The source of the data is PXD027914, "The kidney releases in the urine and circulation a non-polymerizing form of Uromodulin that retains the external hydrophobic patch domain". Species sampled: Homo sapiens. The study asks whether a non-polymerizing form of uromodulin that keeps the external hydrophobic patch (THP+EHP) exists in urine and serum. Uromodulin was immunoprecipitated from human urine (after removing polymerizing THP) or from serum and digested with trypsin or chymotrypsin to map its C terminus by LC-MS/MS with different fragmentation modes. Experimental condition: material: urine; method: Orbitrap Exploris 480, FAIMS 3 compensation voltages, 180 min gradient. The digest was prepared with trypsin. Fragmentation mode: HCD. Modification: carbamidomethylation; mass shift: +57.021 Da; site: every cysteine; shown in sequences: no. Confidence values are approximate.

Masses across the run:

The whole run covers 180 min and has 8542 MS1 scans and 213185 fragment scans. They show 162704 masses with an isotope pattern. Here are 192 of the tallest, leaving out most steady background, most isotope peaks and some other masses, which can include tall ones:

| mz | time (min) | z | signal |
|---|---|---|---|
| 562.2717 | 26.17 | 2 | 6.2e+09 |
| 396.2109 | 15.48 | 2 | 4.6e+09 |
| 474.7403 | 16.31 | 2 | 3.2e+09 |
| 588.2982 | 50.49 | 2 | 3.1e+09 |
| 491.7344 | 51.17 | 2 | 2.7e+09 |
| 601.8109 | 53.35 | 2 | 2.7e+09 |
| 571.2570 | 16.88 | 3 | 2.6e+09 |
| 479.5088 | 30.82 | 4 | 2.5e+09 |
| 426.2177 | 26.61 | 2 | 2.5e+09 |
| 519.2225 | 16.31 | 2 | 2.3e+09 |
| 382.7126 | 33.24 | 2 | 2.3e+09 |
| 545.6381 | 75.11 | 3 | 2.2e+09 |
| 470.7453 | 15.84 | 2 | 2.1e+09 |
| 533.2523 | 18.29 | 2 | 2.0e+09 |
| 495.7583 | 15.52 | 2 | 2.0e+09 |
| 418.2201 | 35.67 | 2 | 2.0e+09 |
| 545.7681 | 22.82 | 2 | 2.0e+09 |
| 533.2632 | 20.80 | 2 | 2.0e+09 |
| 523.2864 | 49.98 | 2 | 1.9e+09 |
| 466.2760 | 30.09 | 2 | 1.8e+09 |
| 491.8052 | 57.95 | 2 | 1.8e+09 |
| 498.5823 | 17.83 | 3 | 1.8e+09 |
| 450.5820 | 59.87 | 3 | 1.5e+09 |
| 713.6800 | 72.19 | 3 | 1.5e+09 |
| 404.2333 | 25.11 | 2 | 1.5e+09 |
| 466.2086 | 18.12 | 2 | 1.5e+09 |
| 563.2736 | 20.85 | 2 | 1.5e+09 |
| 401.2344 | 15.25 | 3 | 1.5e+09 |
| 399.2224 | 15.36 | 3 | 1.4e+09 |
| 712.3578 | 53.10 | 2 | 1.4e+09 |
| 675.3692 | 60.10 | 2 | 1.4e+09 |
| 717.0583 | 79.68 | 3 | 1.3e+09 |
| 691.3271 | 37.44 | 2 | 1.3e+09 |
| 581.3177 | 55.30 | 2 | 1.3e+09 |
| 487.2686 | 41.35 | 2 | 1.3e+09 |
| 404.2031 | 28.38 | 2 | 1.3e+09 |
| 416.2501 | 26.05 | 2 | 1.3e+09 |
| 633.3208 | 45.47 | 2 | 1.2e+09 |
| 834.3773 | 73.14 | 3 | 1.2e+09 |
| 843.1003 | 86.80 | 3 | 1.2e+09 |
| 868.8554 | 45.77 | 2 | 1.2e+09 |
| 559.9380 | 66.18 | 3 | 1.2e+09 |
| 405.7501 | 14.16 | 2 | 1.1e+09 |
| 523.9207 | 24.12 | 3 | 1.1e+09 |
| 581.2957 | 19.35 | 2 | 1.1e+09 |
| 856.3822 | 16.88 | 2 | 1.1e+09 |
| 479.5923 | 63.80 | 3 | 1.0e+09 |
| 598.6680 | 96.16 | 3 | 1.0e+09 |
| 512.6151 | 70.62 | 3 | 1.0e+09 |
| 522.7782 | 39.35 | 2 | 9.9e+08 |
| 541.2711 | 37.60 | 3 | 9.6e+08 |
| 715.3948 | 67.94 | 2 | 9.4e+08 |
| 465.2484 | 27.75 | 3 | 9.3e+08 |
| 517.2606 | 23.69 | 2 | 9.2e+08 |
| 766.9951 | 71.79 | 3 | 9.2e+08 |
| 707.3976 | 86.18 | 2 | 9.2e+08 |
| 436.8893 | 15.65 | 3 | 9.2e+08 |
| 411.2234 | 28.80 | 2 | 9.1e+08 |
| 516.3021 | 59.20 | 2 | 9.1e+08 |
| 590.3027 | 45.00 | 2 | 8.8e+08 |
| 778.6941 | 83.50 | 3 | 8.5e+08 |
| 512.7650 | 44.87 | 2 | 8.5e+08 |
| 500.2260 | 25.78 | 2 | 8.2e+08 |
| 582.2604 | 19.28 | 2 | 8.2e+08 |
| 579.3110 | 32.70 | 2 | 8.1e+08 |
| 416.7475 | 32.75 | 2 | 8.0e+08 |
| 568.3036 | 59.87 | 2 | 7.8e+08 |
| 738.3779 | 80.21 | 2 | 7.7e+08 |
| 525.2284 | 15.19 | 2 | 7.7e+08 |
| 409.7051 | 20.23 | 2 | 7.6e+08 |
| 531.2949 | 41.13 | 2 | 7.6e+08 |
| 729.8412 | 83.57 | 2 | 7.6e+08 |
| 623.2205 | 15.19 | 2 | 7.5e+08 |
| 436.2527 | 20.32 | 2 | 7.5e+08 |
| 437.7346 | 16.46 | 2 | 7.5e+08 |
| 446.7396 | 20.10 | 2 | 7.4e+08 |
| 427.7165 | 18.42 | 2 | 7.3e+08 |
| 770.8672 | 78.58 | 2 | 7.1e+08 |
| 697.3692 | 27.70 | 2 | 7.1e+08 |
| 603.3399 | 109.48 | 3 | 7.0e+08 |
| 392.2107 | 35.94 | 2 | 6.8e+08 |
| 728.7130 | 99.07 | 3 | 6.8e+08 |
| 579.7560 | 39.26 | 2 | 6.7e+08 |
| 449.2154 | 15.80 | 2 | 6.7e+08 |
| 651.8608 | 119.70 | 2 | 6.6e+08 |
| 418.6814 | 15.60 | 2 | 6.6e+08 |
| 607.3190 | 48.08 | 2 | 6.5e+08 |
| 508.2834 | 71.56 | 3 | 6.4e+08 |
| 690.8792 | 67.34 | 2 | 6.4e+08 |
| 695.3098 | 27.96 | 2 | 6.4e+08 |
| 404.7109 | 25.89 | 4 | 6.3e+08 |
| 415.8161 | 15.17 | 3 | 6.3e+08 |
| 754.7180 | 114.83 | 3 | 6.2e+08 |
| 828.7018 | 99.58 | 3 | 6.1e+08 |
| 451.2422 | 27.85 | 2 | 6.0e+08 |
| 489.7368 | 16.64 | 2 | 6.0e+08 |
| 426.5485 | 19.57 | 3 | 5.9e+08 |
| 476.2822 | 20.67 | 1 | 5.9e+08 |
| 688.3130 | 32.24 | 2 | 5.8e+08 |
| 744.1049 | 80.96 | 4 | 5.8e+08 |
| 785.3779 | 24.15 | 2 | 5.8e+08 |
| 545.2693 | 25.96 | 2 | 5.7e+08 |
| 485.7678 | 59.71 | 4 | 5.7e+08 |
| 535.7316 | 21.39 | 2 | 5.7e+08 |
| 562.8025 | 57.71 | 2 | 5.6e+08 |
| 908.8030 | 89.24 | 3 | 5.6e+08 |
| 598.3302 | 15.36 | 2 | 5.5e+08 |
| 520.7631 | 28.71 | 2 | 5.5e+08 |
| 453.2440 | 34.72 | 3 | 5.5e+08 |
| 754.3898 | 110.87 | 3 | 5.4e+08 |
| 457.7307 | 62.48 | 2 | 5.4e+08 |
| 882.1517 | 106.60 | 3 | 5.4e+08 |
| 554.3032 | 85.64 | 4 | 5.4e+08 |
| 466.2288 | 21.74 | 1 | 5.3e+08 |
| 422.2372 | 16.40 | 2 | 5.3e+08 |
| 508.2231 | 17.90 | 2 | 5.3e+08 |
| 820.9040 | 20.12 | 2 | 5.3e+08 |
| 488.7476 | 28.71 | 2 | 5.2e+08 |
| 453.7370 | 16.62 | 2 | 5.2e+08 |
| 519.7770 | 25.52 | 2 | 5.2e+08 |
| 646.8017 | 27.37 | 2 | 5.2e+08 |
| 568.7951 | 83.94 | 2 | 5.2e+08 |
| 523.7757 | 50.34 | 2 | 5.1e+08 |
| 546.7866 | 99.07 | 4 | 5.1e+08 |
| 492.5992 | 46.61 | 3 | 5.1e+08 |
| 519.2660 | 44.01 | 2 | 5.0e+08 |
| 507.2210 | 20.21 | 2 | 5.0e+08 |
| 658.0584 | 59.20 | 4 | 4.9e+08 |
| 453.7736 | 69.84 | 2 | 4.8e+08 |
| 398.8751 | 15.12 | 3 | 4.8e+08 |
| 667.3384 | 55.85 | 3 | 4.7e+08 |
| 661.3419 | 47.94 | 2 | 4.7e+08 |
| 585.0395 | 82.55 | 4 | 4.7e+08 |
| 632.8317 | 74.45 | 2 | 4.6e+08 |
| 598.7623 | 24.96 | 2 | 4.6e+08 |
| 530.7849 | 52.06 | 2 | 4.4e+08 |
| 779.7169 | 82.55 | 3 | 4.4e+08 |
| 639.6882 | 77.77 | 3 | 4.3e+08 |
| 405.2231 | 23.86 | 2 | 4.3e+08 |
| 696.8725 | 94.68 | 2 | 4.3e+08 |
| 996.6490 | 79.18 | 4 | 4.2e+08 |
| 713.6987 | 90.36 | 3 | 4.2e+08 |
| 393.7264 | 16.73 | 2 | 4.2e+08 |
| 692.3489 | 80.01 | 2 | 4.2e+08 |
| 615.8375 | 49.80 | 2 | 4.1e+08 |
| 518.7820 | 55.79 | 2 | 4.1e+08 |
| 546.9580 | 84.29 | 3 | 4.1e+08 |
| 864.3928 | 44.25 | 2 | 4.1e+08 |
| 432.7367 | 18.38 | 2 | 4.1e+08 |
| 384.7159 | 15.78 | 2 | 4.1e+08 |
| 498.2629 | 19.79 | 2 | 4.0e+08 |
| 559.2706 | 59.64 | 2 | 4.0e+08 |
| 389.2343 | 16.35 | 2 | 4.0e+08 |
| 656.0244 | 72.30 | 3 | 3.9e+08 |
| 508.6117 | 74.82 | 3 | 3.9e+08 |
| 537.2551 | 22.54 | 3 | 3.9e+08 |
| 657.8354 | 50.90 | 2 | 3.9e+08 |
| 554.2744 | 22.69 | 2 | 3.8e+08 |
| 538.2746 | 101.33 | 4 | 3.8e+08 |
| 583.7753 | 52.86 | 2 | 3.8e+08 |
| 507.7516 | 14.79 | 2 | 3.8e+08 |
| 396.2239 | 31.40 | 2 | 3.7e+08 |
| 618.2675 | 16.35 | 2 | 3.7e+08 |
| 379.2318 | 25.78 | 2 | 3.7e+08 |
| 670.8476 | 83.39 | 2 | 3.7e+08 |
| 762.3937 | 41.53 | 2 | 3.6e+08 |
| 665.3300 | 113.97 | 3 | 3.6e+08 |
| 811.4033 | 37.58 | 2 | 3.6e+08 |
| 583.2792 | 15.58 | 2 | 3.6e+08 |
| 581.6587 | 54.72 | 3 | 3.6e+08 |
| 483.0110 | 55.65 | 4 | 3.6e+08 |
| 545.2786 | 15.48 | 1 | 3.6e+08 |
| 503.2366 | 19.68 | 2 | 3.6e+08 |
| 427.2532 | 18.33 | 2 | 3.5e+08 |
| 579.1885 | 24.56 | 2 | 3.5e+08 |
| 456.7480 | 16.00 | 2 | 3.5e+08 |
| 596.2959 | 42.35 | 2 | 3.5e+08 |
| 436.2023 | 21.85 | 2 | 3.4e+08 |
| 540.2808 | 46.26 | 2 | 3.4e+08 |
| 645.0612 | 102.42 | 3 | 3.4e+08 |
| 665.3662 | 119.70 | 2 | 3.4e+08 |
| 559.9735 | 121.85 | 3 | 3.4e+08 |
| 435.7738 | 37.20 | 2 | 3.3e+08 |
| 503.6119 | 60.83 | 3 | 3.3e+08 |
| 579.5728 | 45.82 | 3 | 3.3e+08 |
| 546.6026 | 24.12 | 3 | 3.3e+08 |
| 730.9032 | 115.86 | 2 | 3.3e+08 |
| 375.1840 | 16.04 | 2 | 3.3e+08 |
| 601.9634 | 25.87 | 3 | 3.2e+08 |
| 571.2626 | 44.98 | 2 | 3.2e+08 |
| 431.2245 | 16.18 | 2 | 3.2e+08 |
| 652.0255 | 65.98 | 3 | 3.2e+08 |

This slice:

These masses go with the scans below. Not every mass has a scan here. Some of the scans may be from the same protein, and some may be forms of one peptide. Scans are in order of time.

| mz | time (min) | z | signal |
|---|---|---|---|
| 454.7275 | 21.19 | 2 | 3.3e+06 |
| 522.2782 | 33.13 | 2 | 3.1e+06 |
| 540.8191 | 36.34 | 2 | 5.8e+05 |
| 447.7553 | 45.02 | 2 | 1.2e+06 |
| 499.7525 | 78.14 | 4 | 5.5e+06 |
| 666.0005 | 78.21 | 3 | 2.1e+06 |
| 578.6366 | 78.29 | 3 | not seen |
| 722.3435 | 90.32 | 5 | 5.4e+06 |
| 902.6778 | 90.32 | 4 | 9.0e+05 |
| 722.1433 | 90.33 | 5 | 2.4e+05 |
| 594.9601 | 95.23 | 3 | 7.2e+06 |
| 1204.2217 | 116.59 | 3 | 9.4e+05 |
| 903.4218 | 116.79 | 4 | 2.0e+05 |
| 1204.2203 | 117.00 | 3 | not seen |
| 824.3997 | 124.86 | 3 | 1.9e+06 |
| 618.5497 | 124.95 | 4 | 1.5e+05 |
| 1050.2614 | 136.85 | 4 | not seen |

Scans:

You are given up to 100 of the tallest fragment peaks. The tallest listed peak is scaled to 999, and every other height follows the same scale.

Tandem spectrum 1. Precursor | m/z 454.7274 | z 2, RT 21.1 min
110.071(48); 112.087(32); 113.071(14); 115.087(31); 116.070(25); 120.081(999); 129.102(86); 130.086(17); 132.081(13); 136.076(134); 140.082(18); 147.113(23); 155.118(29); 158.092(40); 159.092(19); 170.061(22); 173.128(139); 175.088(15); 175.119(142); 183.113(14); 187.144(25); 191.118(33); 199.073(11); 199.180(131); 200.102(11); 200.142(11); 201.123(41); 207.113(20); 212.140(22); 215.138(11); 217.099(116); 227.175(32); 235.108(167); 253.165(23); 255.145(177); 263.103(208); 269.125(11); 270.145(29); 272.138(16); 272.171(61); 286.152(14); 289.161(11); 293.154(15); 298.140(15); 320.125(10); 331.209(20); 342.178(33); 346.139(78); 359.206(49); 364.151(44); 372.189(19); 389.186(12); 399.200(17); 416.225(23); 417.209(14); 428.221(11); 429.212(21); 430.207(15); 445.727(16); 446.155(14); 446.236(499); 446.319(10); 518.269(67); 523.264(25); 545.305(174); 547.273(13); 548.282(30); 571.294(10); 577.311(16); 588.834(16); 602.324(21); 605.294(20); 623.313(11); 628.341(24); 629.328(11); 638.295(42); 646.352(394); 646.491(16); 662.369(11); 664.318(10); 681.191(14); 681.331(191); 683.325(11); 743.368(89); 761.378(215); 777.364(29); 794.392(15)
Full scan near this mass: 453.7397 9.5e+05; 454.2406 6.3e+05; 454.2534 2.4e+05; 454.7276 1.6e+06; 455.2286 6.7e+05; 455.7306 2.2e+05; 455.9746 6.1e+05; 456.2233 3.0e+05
Sequence: FDTVSSPR (prob. 99%)
From: Cubilin (CUBN, O60494)
Matched peaks: 112.087 = immonium R-NH3, 120.081 = immonium F, 158.092 = y1-NH3, 173.128 = internal TV-CO, 175.119 = y1, 183.113 = internal TV-H2O, 201.123 = internal TV, 235.108 = a2, 255.145 = y2-NH3, 263.103 = b2, 272.171 = y2, 342.178 = y3-NH3, 346.139 = b3-H2O, 359.206 = y3, 364.151 = b3, 372.189 = y7-H2O 2+, 428.221 = y4-H2O, 429.212 = y4-NH3, 445.727 = precursor-H2O 2+, 446.236 = y4, 545.305 = y5, 628.341 = y6-H2O, 629.328 = y6-NH3, 646.352 = y6, 743.368 = y7-H2O, 761.378 = y7

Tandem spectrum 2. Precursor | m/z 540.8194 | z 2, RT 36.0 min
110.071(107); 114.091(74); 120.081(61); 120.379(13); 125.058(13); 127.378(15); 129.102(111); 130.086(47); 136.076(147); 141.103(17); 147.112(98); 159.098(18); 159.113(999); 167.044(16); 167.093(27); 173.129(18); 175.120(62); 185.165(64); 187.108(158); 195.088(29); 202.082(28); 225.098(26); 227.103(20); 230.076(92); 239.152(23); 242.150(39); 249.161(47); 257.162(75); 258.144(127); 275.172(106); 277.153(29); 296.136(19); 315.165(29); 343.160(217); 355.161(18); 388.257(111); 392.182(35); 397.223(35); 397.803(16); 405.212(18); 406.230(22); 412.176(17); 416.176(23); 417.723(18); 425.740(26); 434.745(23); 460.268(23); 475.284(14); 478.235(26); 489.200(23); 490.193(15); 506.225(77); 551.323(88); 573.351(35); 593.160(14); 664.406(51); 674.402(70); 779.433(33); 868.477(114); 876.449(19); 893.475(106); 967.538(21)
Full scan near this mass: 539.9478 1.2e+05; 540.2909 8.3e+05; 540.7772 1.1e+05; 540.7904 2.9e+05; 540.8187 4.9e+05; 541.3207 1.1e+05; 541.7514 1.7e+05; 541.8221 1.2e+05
Sequence: IVGHTLWVR (prob. 99%)
From: Cubilin (CUBN, O60494)
Matched peaks: 110.071 = immonium H, 175.120 = y1, 185.165 = a2, 257.162 = y2-NH3, 397.223 = y6-H2O 2+, 406.230 = y6 2+, 425.740 = y7-H2O 2+, 434.745 = y7 2+, 460.268 = y3, 573.351 = y4, 674.402 = y5, 868.477 = y7, 967.538 = y8

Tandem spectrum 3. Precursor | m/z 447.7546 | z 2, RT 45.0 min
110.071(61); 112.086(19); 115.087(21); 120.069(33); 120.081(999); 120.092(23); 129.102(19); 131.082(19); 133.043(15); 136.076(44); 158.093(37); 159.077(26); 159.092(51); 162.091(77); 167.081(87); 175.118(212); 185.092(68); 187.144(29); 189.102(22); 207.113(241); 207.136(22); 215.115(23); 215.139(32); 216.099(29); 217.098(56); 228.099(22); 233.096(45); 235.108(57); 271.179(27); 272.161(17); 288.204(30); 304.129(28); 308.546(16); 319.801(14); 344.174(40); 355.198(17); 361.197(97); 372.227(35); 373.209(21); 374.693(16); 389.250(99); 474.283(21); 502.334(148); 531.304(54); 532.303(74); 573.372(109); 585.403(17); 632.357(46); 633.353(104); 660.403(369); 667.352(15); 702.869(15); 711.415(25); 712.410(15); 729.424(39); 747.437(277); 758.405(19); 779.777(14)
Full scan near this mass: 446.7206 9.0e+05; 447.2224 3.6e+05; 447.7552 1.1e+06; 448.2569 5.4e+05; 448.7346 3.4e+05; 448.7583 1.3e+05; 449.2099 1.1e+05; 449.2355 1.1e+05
Sequence: FSSALTLR (prob. 99%)
From: Cubilin (CUBN, O60494)
Matched peaks: 112.086 = immonium R-NH3, 120.081 = immonium F, 131.082 = internal SA-CO, 158.093 = y1-NH3, 159.077 = internal SA, 175.118 = y1, 187.144 = internal LT-CO, 207.113 = a2, 215.139 = internal LT, 217.098 = b2-H2O, 235.108 = b2, 271.179 = y2-NH3, 272.161 = internal SAL, 288.204 = y2, 304.129 = b3-H2O, 372.227 = y3-NH3, 373.209 = internal SALT, 389.250 = y3, 502.334 = y4, 573.372 = y5, 660.403 = y6, 729.424 = y7-H2O, 747.437 = y7

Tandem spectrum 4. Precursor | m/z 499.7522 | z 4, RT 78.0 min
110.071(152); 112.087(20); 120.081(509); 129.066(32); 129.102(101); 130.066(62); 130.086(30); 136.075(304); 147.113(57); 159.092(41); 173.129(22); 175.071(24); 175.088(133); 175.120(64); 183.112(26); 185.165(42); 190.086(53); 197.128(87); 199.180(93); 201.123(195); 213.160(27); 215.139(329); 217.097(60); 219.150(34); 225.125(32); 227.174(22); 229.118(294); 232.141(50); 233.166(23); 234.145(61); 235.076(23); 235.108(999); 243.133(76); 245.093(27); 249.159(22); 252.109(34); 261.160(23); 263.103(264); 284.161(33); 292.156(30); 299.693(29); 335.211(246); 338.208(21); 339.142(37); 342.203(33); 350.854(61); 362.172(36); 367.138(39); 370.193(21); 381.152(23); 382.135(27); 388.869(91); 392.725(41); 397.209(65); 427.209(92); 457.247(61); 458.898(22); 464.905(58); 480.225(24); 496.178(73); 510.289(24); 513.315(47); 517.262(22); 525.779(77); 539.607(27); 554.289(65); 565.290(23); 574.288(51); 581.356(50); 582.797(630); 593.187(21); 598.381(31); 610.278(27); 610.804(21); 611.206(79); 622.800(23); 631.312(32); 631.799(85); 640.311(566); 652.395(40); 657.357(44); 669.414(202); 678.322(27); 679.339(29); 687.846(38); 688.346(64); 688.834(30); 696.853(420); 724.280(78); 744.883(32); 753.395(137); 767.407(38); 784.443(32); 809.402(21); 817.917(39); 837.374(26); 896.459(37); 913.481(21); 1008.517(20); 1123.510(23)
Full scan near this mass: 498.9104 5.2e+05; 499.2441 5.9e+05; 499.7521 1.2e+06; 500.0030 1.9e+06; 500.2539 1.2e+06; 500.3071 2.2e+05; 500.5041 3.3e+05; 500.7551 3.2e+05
Sequence: DFVEILDGGHEDAPLRGR (prob. 99%)
From: Cubilin (CUBN, O60494)
Matched peaks: 110.071 = immonium H, 112.087 = immonium R-NH3, 120.081 = immonium F, 130.086 = y3 3+, 175.120 = y1, 199.180 = internal IL-CO, 201.123 = internal VE-CO, 215.139 = internal EI-CO, 225.125 = internal EI-H2O, 227.174 = internal IL, 229.118 = internal VE, 232.141 = y2, 235.108 = a2, 243.133 = internal EI, 245.093 = b2-H2O, 252.109 = internal GGH, 263.103 = b2, 299.693 = y5 2+, 335.211 = y6 2+, 342.203 = internal VEI, 350.854 = y9 3+, 362.172 = b3, 367.138 = internal DGGH, 381.152 = internal GGHE, 382.135 = internal HED, 388.869 = y11 3+, 392.725 = y7 2+, 397.209 = internal DAPL, 427.209 = y12 3+, 457.247 = y8 2+, 464.905 = y13 3+, 517.262 = y9-NH3 2+, 525.779 = y9 2+, 554.289 = y10 2+, 574.288 = y11-NH3 2+, 581.356 = y5-NH3, 582.797 = y11 2+, 598.381 = y5, 631.312 = y12-H2O 2+, 631.799 = y12-NH3 2+, 640.311 = y12 2+, 652.395 = y6-NH3, 669.414 = y6, 687.846 = y13-H2O 2+, 688.346 = y13-NH3 2+, 696.853 = y13 2+, 744.883 = y14-NH3 2+, 753.395 = y14 2+, 784.443 = y7, 809.402 = y15-NH3 2+, 817.917 = y15 2+, 896.459 = y8-NH3, 913.481 = y8

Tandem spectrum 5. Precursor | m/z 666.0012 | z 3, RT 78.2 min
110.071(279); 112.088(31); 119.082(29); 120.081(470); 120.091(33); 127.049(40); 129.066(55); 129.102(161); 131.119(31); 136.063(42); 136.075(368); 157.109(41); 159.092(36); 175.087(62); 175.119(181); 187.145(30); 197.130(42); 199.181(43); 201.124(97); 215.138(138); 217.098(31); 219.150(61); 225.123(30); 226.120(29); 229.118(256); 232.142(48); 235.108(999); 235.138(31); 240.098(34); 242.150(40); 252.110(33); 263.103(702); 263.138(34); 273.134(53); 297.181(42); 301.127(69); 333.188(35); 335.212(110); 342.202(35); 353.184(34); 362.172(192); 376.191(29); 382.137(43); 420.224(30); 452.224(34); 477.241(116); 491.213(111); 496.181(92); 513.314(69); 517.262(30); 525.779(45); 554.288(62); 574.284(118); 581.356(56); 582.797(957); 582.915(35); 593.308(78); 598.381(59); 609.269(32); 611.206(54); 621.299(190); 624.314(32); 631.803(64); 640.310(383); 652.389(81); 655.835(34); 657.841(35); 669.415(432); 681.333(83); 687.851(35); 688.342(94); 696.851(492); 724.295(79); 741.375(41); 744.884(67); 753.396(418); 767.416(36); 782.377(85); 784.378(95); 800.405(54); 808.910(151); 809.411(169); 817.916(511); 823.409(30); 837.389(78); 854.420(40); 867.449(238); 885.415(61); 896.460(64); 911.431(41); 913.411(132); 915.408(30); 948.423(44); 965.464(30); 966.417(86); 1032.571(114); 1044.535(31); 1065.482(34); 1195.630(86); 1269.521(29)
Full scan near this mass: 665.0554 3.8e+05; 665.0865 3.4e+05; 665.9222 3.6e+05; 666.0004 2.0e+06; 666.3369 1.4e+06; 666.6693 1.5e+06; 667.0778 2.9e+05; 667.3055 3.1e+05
Same neutral mass as scan 4, at another charge and at about the same time. Shared peaks include that scan's y6 2+, y9 2+, y10 2+, y11 2+, y12 2+, y13 2+, y14 2+ and y15 2+.
Sequence: DFVEILDGGHEDAPLRGR (prob. 99%)
From: Cubilin (CUBN, O60494)
Matched peaks: 110.071 = immonium H, 112.088 = immonium R-NH3, 120.081 = immonium F, 157.109 = y1-H2O, 175.119 = y1, 201.124 = internal VE-CO, 229.118 = internal VE, 232.142 = y2, 235.108 = a2, 252.110 = internal GGH, 263.103 = b2, 335.212 = y6 2+, 342.202 = internal VEI, 362.172 = b3, 382.137 = internal HED, 491.213 = b4, 517.262 = y9-NH3 2+, 525.779 = y9 2+, 554.288 = y10 2+, 574.284 = y11-NH3 2+, 581.356 = y5-NH3, 582.797 = y11 2+, 598.381 = y5, 631.803 = y12-NH3 2+, 640.310 = y12 2+, 652.389 = y6-NH3, 669.415 = y6, 687.851 = y13-H2O 2+, 688.342 = y13-NH3 2+, 696.851 = y13 2+, 744.884 = y14-NH3 2+, 753.396 = y14 2+, 767.416 = y7-NH3, 808.910 = y15-H2O 2+, 809.411 = y15-NH3 2+, 817.916 = y15 2+, 867.449 = y16 2+, 896.460 = y8-NH3, 911.431 = b17 2+

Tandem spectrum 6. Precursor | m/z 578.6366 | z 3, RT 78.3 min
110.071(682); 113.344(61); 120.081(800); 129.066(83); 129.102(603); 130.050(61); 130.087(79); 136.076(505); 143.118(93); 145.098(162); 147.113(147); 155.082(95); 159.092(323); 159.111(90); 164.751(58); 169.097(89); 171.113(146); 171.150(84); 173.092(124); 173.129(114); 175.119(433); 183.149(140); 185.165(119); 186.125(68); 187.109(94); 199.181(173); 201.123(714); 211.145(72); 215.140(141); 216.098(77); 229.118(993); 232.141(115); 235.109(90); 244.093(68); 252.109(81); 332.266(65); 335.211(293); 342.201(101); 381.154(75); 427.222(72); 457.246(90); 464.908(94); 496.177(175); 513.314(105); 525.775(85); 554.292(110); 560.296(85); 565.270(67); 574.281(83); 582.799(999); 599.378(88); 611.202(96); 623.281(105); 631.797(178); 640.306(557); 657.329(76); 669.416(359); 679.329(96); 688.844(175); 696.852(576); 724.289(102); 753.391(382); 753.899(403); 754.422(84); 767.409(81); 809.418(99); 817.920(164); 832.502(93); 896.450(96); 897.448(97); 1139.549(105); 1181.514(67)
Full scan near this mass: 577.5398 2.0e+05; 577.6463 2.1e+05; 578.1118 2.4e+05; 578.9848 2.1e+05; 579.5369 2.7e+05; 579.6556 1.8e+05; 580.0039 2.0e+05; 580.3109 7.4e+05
Against scan 4, this peptide measures about 262.09 Da lighter. Recurring here: that scan's y9 2+, y10 2+, y11 2+, y12 2+, y13 2+, y13 3+, y14 2+ and y15 2+.
Sequence: VEILDGGHEDAPLRGR (prob. 99%)
From: Cubilin (CUBN, O60494)
Matched peaks: 110.071 = immonium H, 169.097 = internal AP, 175.119 = y1, 183.149 = internal PL-CO, 201.123 = a2, 211.145 = internal PL, 229.118 = b2, 232.141 = y2, 252.109 = internal GGH, 335.211 = y6 2+, 342.201 = b3, 381.154 = internal GGHE, 457.246 = y8 2+, 464.908 = y13 3+, 525.775 = y9 2+, 554.292 = y10 2+, 574.281 = y11-NH3 2+, 582.799 = y11 2+, 631.797 = y12-NH3 2+, 640.306 = y12 2+, 669.416 = y6, 696.852 = y13 2+, 753.391 = y14 2+, 753.899 = y14 2+ isotope, 767.409 = y7-NH3, 817.920 = y15 2+, 896.450 = y8-NH3, 897.448 = y8-NH3 isotope

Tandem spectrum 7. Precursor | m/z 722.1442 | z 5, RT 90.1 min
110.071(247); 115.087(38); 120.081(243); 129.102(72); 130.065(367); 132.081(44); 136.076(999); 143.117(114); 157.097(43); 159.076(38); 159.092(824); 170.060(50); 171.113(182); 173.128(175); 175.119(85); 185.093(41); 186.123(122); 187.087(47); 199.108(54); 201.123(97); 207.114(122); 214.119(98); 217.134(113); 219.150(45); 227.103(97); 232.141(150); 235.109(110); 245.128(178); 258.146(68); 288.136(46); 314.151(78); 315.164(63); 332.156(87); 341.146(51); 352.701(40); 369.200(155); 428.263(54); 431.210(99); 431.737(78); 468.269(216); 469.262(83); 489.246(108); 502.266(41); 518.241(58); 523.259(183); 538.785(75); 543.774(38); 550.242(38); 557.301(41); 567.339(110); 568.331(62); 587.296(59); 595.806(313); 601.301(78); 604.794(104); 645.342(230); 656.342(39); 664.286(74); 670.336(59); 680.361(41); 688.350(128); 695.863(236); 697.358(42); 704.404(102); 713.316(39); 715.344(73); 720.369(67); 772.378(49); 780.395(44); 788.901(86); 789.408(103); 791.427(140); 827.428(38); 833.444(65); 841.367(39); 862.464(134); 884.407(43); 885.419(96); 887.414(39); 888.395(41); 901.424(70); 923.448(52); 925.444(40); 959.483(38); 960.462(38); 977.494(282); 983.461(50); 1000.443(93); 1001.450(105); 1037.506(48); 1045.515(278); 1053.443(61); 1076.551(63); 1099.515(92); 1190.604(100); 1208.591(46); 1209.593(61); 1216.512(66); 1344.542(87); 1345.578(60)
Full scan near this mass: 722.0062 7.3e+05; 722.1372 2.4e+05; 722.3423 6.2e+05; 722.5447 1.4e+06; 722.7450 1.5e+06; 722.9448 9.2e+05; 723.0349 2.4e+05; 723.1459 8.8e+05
Sequence: VASPFWPENYPHNSNYQWTVNVNASHVVHGR (prob. 90%)
From: Cubilin (CUBN, O60494)
Matched peaks: 110.071 = immonium H, 120.081 = immonium F, 136.076 = immonium Y, 143.117 = a2, 159.092 = immonium W, 171.113 = b2, 175.119 = y1, 232.141 = y2, 258.146 = b3, 315.164 = internal TVN, 341.146 = internal PEN, 352.701 = y6 2+, 369.200 = y3, 431.210 = internal PFW, 431.737 = y8 2+, 468.269 = y4, 502.266 = b5, 518.241 = internal SPFW, 550.242 = internal PHNSN, 567.339 = y5, 670.336 = b6-H2O, 688.350 = b6, 704.404 = y6, 791.427 = y7, 862.464 = y8, 959.483 = y9-NH3, 1208.591 = y21 2+

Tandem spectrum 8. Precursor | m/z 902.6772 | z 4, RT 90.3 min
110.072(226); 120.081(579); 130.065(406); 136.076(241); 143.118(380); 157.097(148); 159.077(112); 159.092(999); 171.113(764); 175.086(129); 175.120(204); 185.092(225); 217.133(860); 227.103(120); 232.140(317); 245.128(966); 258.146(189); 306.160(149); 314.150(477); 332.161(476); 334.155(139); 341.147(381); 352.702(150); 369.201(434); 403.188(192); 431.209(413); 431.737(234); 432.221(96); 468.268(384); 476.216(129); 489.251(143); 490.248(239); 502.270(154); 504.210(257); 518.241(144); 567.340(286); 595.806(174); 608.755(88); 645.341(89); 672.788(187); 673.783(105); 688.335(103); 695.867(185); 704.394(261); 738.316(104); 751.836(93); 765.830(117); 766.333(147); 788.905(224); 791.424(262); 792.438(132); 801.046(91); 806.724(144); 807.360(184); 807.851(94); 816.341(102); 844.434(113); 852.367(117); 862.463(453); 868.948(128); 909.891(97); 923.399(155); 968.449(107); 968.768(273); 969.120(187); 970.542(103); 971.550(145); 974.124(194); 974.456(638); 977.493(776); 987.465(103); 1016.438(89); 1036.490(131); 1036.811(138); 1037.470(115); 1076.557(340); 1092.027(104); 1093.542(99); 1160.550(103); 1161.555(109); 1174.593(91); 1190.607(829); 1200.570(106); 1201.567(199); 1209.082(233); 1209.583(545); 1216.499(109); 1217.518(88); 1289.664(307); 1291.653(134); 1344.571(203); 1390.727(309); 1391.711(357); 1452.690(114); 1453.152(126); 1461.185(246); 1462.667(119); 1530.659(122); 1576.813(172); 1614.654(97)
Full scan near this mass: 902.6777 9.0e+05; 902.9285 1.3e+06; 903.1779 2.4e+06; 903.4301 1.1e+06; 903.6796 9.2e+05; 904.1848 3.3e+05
Compared with scan 7, the neutral mass is about 1.00 Da heavier. Recurring here: that scan's y3, y4, y5, y6, y6 2+, y7, y8 and y8 2+. Moved by the same mass, divided by the ion's charge: scan 7's y21 2+ to 1209.082.
Sequence: VASPFWPENYPHNSNYQWTVNVN[+0.9840]ASHVVHGR (prob. 99%)
From: Cubilin (CUBN, O60494)
Matched peaks: 110.072 = immonium H, 120.081 = immonium F, 136.076 = immonium Y, 143.118 = a2, 157.097 = internal SP-CO, 159.077 = internal AS, 159.092 = immonium W, 171.113 = b2, 175.120 = y1, 185.092 = internal SP, 217.133 = internal PF-CO, 227.103 = internal PE, 232.140 = y2, 245.128 = internal PF, 258.146 = b3, 306.160 = internal FW-CO, 314.150 = internal SPF-H2O, 332.161 = internal SPF, 334.155 = internal FW, 341.147 = internal PEN, 352.702 = y6 2+, 369.201 = y3, 431.209 = internal PFW, 431.737 = y8 2+, 468.268 = y4, 489.251 = y9 2+, 502.270 = b5, 504.210 = internal PENY, 518.241 = internal SPFW, 567.340 = y5, 595.806 = y11 2+, 645.341 = y12 2+, 688.335 = b6, 695.867 = y13 2+, 704.394 = y6, 788.905 = y14 2+, 791.424 = y7, 844.434 = y15-NH3 2+, 862.463 = y8, 974.124 = y25 3+, 974.456 = y25 3+ isotope, 977.493 = y9, 1016.438 = b17 2+, 1076.557 = y10, 1092.027 = y19 2+, 1160.550 = y20 2+, 1190.607 = y11, 1200.570 = y21-NH3 2+, 1209.082 = y21 2+, 1209.583 = y21 2+ isotope, 1289.664 = y12, 1390.727 = y13, 1576.813 = y14

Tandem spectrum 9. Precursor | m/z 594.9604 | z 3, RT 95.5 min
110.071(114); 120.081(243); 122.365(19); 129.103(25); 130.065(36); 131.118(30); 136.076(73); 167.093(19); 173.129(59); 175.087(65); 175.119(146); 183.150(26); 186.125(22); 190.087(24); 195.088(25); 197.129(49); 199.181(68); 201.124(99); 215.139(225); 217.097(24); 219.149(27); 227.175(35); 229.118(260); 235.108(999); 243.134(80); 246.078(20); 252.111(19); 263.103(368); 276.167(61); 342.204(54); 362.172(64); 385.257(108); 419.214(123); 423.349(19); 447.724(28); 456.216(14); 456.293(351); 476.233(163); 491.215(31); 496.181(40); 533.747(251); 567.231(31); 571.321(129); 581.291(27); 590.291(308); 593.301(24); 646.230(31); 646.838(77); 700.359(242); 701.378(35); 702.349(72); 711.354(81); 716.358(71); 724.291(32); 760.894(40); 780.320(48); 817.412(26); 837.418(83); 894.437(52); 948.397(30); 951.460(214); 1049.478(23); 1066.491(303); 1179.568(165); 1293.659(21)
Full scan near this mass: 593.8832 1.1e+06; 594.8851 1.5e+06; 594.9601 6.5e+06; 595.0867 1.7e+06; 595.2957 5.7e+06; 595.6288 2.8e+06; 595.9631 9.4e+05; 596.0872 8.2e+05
Relative to scan 4, the neutral mass is about 213.12 Da lighter. The peaks in common include that scan's b2, b3 and y1. Moved by the same mass, divided by the ion's charge: scan 4's y5 to 385.257 (y3 here), y6 to 456.293 (y4 here), y7 to 571.321 (y5 here), y8 to 700.359 (y6 here), y9 2+ to 419.214 (y7 2+ here).
Sequence: DFVEILDGGHEDAPLR (prob. 99%)
From: Cubilin (CUBN, O60494)
Matched peaks: 110.071 = immonium H, 120.081 = immonium F, 167.093 = internal GH-CO, 175.119 = y1, 195.088 = internal GH, 199.181 = internal IL-CO, 201.124 = internal VE-CO, 215.139 = internal EI-CO, 227.175 = internal IL, 229.118 = internal VE, 235.108 = a2, 243.134 = internal EI, 252.111 = internal GGH, 263.103 = b2, 342.204 = internal VEI, 362.172 = b3, 385.257 = y3, 419.214 = y7 2+, 447.724 = y8 2+, 456.293 = y4, 476.233 = y9 2+, 491.215 = b4, 533.747 = y10 2+, 571.321 = y5, 581.291 = y11-H2O 2+, 590.291 = y11 2+, 646.838 = y12 2+, 700.359 = y6, 702.349 = y13-H2O 2+, 711.354 = y13 2+, 760.894 = y14 2+, 837.418 = y7, 894.437 = y8, 951.460 = y9, 1049.478 = y10-NH3, 1066.491 = y10, 1179.568 = y11

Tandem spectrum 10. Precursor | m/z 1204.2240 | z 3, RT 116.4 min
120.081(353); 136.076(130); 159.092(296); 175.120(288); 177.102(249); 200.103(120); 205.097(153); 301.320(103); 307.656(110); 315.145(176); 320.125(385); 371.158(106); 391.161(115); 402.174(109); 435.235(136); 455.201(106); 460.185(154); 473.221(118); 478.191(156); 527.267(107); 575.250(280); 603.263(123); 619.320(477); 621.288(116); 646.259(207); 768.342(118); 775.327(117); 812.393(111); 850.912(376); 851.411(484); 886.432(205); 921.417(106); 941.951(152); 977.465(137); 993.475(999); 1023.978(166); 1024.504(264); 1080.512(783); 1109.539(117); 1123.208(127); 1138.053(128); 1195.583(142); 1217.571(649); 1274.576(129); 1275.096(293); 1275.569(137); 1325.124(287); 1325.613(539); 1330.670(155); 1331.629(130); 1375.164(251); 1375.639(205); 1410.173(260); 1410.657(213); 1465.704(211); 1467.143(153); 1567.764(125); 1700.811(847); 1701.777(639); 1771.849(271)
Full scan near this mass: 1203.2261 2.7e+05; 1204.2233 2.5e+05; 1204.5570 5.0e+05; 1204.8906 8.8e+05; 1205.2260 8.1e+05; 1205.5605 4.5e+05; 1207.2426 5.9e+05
Sequence: GFN[+0.9840]ASWQAVTGGCGGIFQAPSGEIHSPNYPSPYR (prob. 90%)
From: Cubilin (CUBN, O60494)
Matched peaks: 120.081 = immonium F, 136.076 = immonium Y, 159.092 = immonium W, 175.120 = y1, 177.102 = a2, 200.103 = internal QA, 205.097 = b2, 315.145 = internal WQ, 320.125 = b3, 371.158 = internal PSGE, 391.161 = b4, 402.174 = internal SWQ, 435.235 = y3, 460.185 = b5-H2O, 478.191 = b5, 619.320 = y5, 646.259 = b6-H2O, 850.912 = y15 2+, 851.411 = y15 2+ isotope, 886.432 = y16 2+, 941.951 = y17-NH3 2+, 993.475 = y8, 1023.978 = y18 2+, 1080.512 = y9, 1217.571 = y10, 1274.576 = y24 2+, 1325.124 = y25 2+, 1330.670 = y11, 1410.173 = y27 2+, 1465.704 = y28-NH3 2+, 1700.811 = y15, 1771.849 = y16

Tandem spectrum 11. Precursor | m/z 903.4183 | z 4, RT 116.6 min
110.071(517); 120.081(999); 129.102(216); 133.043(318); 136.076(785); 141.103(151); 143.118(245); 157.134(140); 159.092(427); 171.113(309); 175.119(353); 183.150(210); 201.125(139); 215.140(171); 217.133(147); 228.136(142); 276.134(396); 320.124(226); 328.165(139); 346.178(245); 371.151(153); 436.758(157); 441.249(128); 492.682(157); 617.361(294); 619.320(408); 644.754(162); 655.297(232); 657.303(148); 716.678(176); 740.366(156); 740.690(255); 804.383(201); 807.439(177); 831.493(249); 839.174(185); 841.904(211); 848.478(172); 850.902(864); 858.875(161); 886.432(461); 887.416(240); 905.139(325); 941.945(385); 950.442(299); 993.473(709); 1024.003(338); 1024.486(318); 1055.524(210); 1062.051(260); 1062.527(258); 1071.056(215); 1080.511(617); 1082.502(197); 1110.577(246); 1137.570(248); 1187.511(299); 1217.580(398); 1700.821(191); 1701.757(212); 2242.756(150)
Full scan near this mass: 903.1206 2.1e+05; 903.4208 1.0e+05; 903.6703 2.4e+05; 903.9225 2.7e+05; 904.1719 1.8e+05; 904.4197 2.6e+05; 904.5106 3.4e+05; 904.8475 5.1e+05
Same neutral mass as scan 10, in a different charge state and at about the same time. Shared peaks include that scan's y1, y5, y8, y9, y10, y15, y15 2+ and y16 2+.
Sequence: GFN[+0.9840]ASWQAVTGGCGGIFQAPSGEIHSPNYPSPYR (prob. 85%)
From: Cubilin (CUBN, O60494)
Matched peaks: 110.071 = immonium H, 120.081 = immonium F, 133.043 = immonium C(cam), 136.076 = immonium Y, 143.118 = internal AV-CO, 159.092 = immonium W, 171.113 = internal AV, 175.119 = y1, 201.125 = internal VT, 228.136 = internal GGI, 276.134 = internal FQ, 320.124 = b3, 619.320 = y5, 841.904 = y15-H2O 2+, 850.902 = y15 2+, 886.432 = y16 2+, 941.945 = y17-NH3 2+, 950.442 = y17 2+, 993.473 = y8, 1024.003 = y18 2+, 1080.511 = y9, 1137.570 = y21 2+, 1217.580 = y10, 1700.821 = y15

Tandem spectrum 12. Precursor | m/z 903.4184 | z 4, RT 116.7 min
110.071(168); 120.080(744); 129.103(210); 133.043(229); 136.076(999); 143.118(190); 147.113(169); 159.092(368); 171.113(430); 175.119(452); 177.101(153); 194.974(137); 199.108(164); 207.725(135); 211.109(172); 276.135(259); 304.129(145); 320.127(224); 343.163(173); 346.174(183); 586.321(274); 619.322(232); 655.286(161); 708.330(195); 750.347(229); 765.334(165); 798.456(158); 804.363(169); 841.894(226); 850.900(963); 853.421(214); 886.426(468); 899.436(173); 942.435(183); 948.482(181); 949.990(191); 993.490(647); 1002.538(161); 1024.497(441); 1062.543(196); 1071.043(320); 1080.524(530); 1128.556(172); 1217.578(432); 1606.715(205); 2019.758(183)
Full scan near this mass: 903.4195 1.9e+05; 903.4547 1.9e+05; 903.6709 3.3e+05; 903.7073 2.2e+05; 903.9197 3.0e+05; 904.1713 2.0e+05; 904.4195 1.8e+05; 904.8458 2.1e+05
Sequence: GFN[+0.9840]ASWQAVTGGCGGIFQAPSGEIHSPNYPSPYR (prob. 45%); else GFNASWQAVTGGCGGIFQ[+0.9840]APSGEIHSPNYPSPYR (prob. 5%)
From: Cubilin (CUBN, O60494), if the peptide is right
Matched peaks, taking the likeliest candidate: 110.071 = immonium H, 120.080 = immonium F, 133.043 = immonium C(cam), 136.076 = immonium Y, 143.118 = internal AV-CO, 159.092 = immonium W, 171.113 = internal AV, 175.119 = y1, 177.101 = a2, 276.135 = internal FQ, 320.127 = b3, 619.322 = y5, 750.347 = y13-NH3 2+, 841.894 = y15-H2O 2+, 850.900 = y15 2+, 886.426 = y16 2+, 993.490 = y8, 1080.524 = y9, 1128.556 = y21-H2O 2+, 1217.578 = y10

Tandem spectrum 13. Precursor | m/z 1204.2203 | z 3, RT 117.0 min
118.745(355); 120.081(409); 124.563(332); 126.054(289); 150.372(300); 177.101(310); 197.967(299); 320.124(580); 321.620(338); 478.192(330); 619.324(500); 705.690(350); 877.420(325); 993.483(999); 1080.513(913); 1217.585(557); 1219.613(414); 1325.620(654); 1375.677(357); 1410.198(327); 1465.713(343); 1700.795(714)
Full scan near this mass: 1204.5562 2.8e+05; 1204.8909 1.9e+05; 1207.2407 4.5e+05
Same neutral mass as scan 11, in a different charge state and at about the same time. Recurring here: scan 11's b3, y5, y8, y9, y10 and y15.
Sequence: GFN[+0.9840]ASWQAVTGGCGGIFQAPSGEIHSPNYPSPYR (prob. 60%)
From: Cubilin (CUBN, O60494), if the peptide is right
Matched peaks: 120.081 = immonium F, 177.101 = a2, 320.124 = b3, 478.192 = b5, 619.324 = y5, 877.420 = y16-H2O 2+, 993.483 = y8, 1080.513 = y9, 1217.585 = y10, 1700.795 = y15

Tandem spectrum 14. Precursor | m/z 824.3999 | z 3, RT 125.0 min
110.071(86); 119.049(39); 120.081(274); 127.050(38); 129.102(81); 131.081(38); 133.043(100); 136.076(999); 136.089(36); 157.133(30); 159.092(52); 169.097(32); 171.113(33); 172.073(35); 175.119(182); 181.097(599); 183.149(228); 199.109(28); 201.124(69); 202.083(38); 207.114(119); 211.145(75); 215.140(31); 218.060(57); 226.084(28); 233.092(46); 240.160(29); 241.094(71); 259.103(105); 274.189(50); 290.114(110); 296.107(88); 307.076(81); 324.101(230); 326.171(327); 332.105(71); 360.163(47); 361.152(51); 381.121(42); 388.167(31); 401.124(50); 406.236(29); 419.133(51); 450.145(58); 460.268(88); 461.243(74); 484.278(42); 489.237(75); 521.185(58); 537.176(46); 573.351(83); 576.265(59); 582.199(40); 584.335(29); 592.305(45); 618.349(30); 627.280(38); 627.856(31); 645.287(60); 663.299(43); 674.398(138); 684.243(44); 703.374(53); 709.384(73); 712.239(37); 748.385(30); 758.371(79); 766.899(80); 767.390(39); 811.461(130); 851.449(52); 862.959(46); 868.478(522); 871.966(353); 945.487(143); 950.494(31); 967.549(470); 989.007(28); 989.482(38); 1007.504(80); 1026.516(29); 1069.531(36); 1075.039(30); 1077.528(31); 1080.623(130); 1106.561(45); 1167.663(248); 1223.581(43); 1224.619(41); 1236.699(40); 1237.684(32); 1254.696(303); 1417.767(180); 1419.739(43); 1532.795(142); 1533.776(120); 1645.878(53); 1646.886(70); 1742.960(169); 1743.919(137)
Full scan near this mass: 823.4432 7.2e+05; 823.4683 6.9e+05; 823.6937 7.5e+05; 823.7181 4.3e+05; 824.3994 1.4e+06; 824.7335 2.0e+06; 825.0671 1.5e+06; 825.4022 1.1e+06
Relative to scan 2, this peptide measures about 1390.55 Da heavier. The peaks in common include that scan's y1, y3, y4, y5, y6 2+, y7 and y8.
Sequence: YCGNSFPLN[+0.9840]YSSIVGHTLWVR (prob. 99%)
From: Cubilin (CUBN, O60494)
Matched peaks: 110.071 = immonium H, 120.081 = immonium F, 133.043 = immonium C(cam), 136.076 = immonium Y, 159.092 = immonium W, 172.073 = internal GN, 175.119 = y1, 183.149 = internal PL-CO, 201.124 = internal SI, 202.083 = internal NS, 211.145 = internal PL, 215.140 = internal TL, 218.060 = internal CG, 241.094 = internal GNS-H2O, 259.103 = internal GNS, 274.189 = y2, 296.107 = a2, 324.101 = b2, 326.171 = internal PLN[+0.9840], 332.105 = internal CGN, 381.121 = b3, 406.236 = y6 2+, 419.133 = internal CGNS, 460.268 = y3, 484.278 = y8 2+, 489.237 = internal PLN[+0.9840]Y, 573.351 = y4, 576.265 = internal PLN[+0.9840]YS, 582.199 = b5, 584.335 = y10 2+, 627.856 = y11 2+, 663.299 = internal PLN[+0.9840]YSS, 674.398 = y5, 709.384 = y12 2+, 712.239 = b6-NH3, 766.899 = y13 2+, 811.461 = y6, 851.449 = y7-NH3, 862.959 = y15-H2O 2+, 868.478 = y7, 871.966 = y15 2+, 945.487 = y16 2+, 967.549 = y8, 989.007 = y17 2+, 1080.623 = y9, 1167.663 = y10, 1236.699 = y11-H2O, 1237.684 = y11-NH3, 1254.696 = y11, 1417.767 = y12, 1532.795 = y13, 1645.878 = y14, 1646.886 = y14 isotope

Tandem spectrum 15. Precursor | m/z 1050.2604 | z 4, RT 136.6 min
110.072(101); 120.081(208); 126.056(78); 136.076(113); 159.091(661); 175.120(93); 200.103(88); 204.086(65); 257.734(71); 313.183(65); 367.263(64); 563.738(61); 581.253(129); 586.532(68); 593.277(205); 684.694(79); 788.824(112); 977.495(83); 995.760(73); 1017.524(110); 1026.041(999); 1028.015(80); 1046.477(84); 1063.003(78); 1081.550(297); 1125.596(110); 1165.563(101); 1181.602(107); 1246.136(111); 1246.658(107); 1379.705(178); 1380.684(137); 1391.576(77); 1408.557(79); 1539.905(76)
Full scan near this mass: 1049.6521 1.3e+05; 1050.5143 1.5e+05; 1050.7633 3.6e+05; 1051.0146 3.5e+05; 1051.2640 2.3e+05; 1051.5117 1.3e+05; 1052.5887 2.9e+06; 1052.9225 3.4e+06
Sequence: FPANYPNNQN[+0.9840]CSWIIQAQPPLNHITLSFTHFELER (prob. 30%); else FPANYPNNQNCSWIIQ[+0.9840]AQPPLNHITLSFTHFELER (prob. 25%); else FPANYPNN[+0.9840]QNCSWIIQAQPPLNHITLSFTHFELER (prob. 10%); else FPANYPN[+0.9840]NQNCSWIIQAQPPLNHITLSFTHFELER (prob. 10%)
From: Cubilin (CUBN, O60494)
Matched peaks, taking the likeliest candidate: 110.072 = immonium H, 120.081 = immonium F, 136.076 = immonium Y, 159.091 = immonium W, 175.120 = y1, 200.103 = internal QA, 593.277 = b5, 977.495 = y16 2+, 1017.524 = y17-NH3 2+, 1026.041 = y17 2+, 1046.477 = b9, 1081.550 = y18-NH3 2+, 1125.596 = y19 2+, 1165.563 = y9, 1246.136 = y21 2+, 1379.705 = y11, 1408.557 = b12

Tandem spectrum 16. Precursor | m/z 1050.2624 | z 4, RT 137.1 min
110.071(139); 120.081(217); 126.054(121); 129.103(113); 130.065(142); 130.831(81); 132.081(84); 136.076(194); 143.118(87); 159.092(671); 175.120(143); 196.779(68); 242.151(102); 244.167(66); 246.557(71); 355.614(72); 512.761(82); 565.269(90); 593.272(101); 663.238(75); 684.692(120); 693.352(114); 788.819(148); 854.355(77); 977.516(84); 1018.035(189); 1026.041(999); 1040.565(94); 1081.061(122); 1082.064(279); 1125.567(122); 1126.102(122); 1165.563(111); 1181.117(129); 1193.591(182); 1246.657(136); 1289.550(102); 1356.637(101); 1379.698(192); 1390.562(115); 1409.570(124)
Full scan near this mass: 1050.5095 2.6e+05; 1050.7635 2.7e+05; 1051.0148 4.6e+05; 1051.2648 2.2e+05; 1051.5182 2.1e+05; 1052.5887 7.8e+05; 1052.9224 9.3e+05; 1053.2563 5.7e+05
Sequence: FPANYPNNQNCSWIIQ[+0.9840]AQPPLNHITLSFTHFELER (prob. 25%); else FPANYPNNQNCSWIIQAQ[+0.9840]PPLNHITLSFTHFELER (prob. 20%); else FPANYPNN[+0.9840]QNCSWIIQAQPPLNHITLSFTHFELER (prob. 10%); else FPANYPNNQN[+0.9840]CSWIIQAQPPLNHITLSFTHFELER (prob. 10%)
From: Cubilin (CUBN, O60494), if the peptide is right
Matched peaks, taking the likeliest candidate: 110.071 = immonium H, 120.081 = immonium F, 136.076 = immonium Y, 159.092 = immonium W, 175.120 = y1, 593.272 = b5, 693.352 = y5, 977.516 = y16 2+, 1026.041 = y17 2+, 1081.061 = y18-H2O 2+, 1165.563 = y9, 1181.117 = y20-H2O 2+, 1246.657 = y21 2+, 1379.698 = y11, 1390.562 = b12-NH3

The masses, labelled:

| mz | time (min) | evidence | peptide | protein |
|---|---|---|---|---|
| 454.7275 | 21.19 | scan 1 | FDTVSSPR | CUBN |
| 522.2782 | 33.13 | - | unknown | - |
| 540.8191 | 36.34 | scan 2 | IVGHTLWVR | CUBN |
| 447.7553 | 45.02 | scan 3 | FSSALTLR | CUBN |
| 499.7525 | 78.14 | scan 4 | DFVEILDGGHEDAPLRGR | CUBN |
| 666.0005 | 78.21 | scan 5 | DFVEILDGGHEDAPLRGR | CUBN |
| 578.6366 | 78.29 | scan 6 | VEILDGGHEDAPLRGR | CUBN |
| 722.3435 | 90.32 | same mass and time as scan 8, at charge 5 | VASPFWPENYPHNSNYQWTVNVN[+0.9840]ASHVVHGR | CUBN |
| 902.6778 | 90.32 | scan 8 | VASPFWPENYPHNSNYQWTVNVN[+0.9840]ASHVVHGR | CUBN |
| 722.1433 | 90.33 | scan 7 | VASPFWPENYPHNSNYQWTVNVNASHVVHGR | CUBN |
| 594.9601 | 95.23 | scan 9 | DFVEILDGGHEDAPLR | CUBN |
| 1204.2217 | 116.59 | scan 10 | GFN[+0.9840]ASWQAVTGGCGGIFQAPSGEIHSPNYPSPYR | CUBN |
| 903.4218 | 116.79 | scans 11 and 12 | GFN[+0.9840]ASWQAVTGGCGGIFQAPSGEIHSPNYPSPYR | CUBN |
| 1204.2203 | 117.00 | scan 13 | GFN[+0.9840]ASWQAVTGGCGGIFQAPSGEIHSPNYPSPYR (uncertain) | CUBN, if the peptide is right |
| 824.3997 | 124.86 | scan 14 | YCGNSFPLN[+0.9840]YSSIVGHTLWVR | CUBN |
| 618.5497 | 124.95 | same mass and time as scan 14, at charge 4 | YCGNSFPLN[+0.9840]YSSIVGHTLWVR | CUBN |
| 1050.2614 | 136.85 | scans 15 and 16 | FPANYPNNQN[+0.9840]CSWIIQAQPPLNHITLSFTHFELER (uncertain) | CUBN |

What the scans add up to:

- Scans 1, 2, 3, 4, 5, 6, 7, 8, 9, 10, 11, 14 and 15: 10 peptides of Cubilin (CUBN, O60494). These scans cover residues 1498-1531, 1629-1671, 1678-1695, 1708-1715, 1811-1831 and 1863-1893 of its 3623 residues. Scans 12, 13 and 16 may belong here too.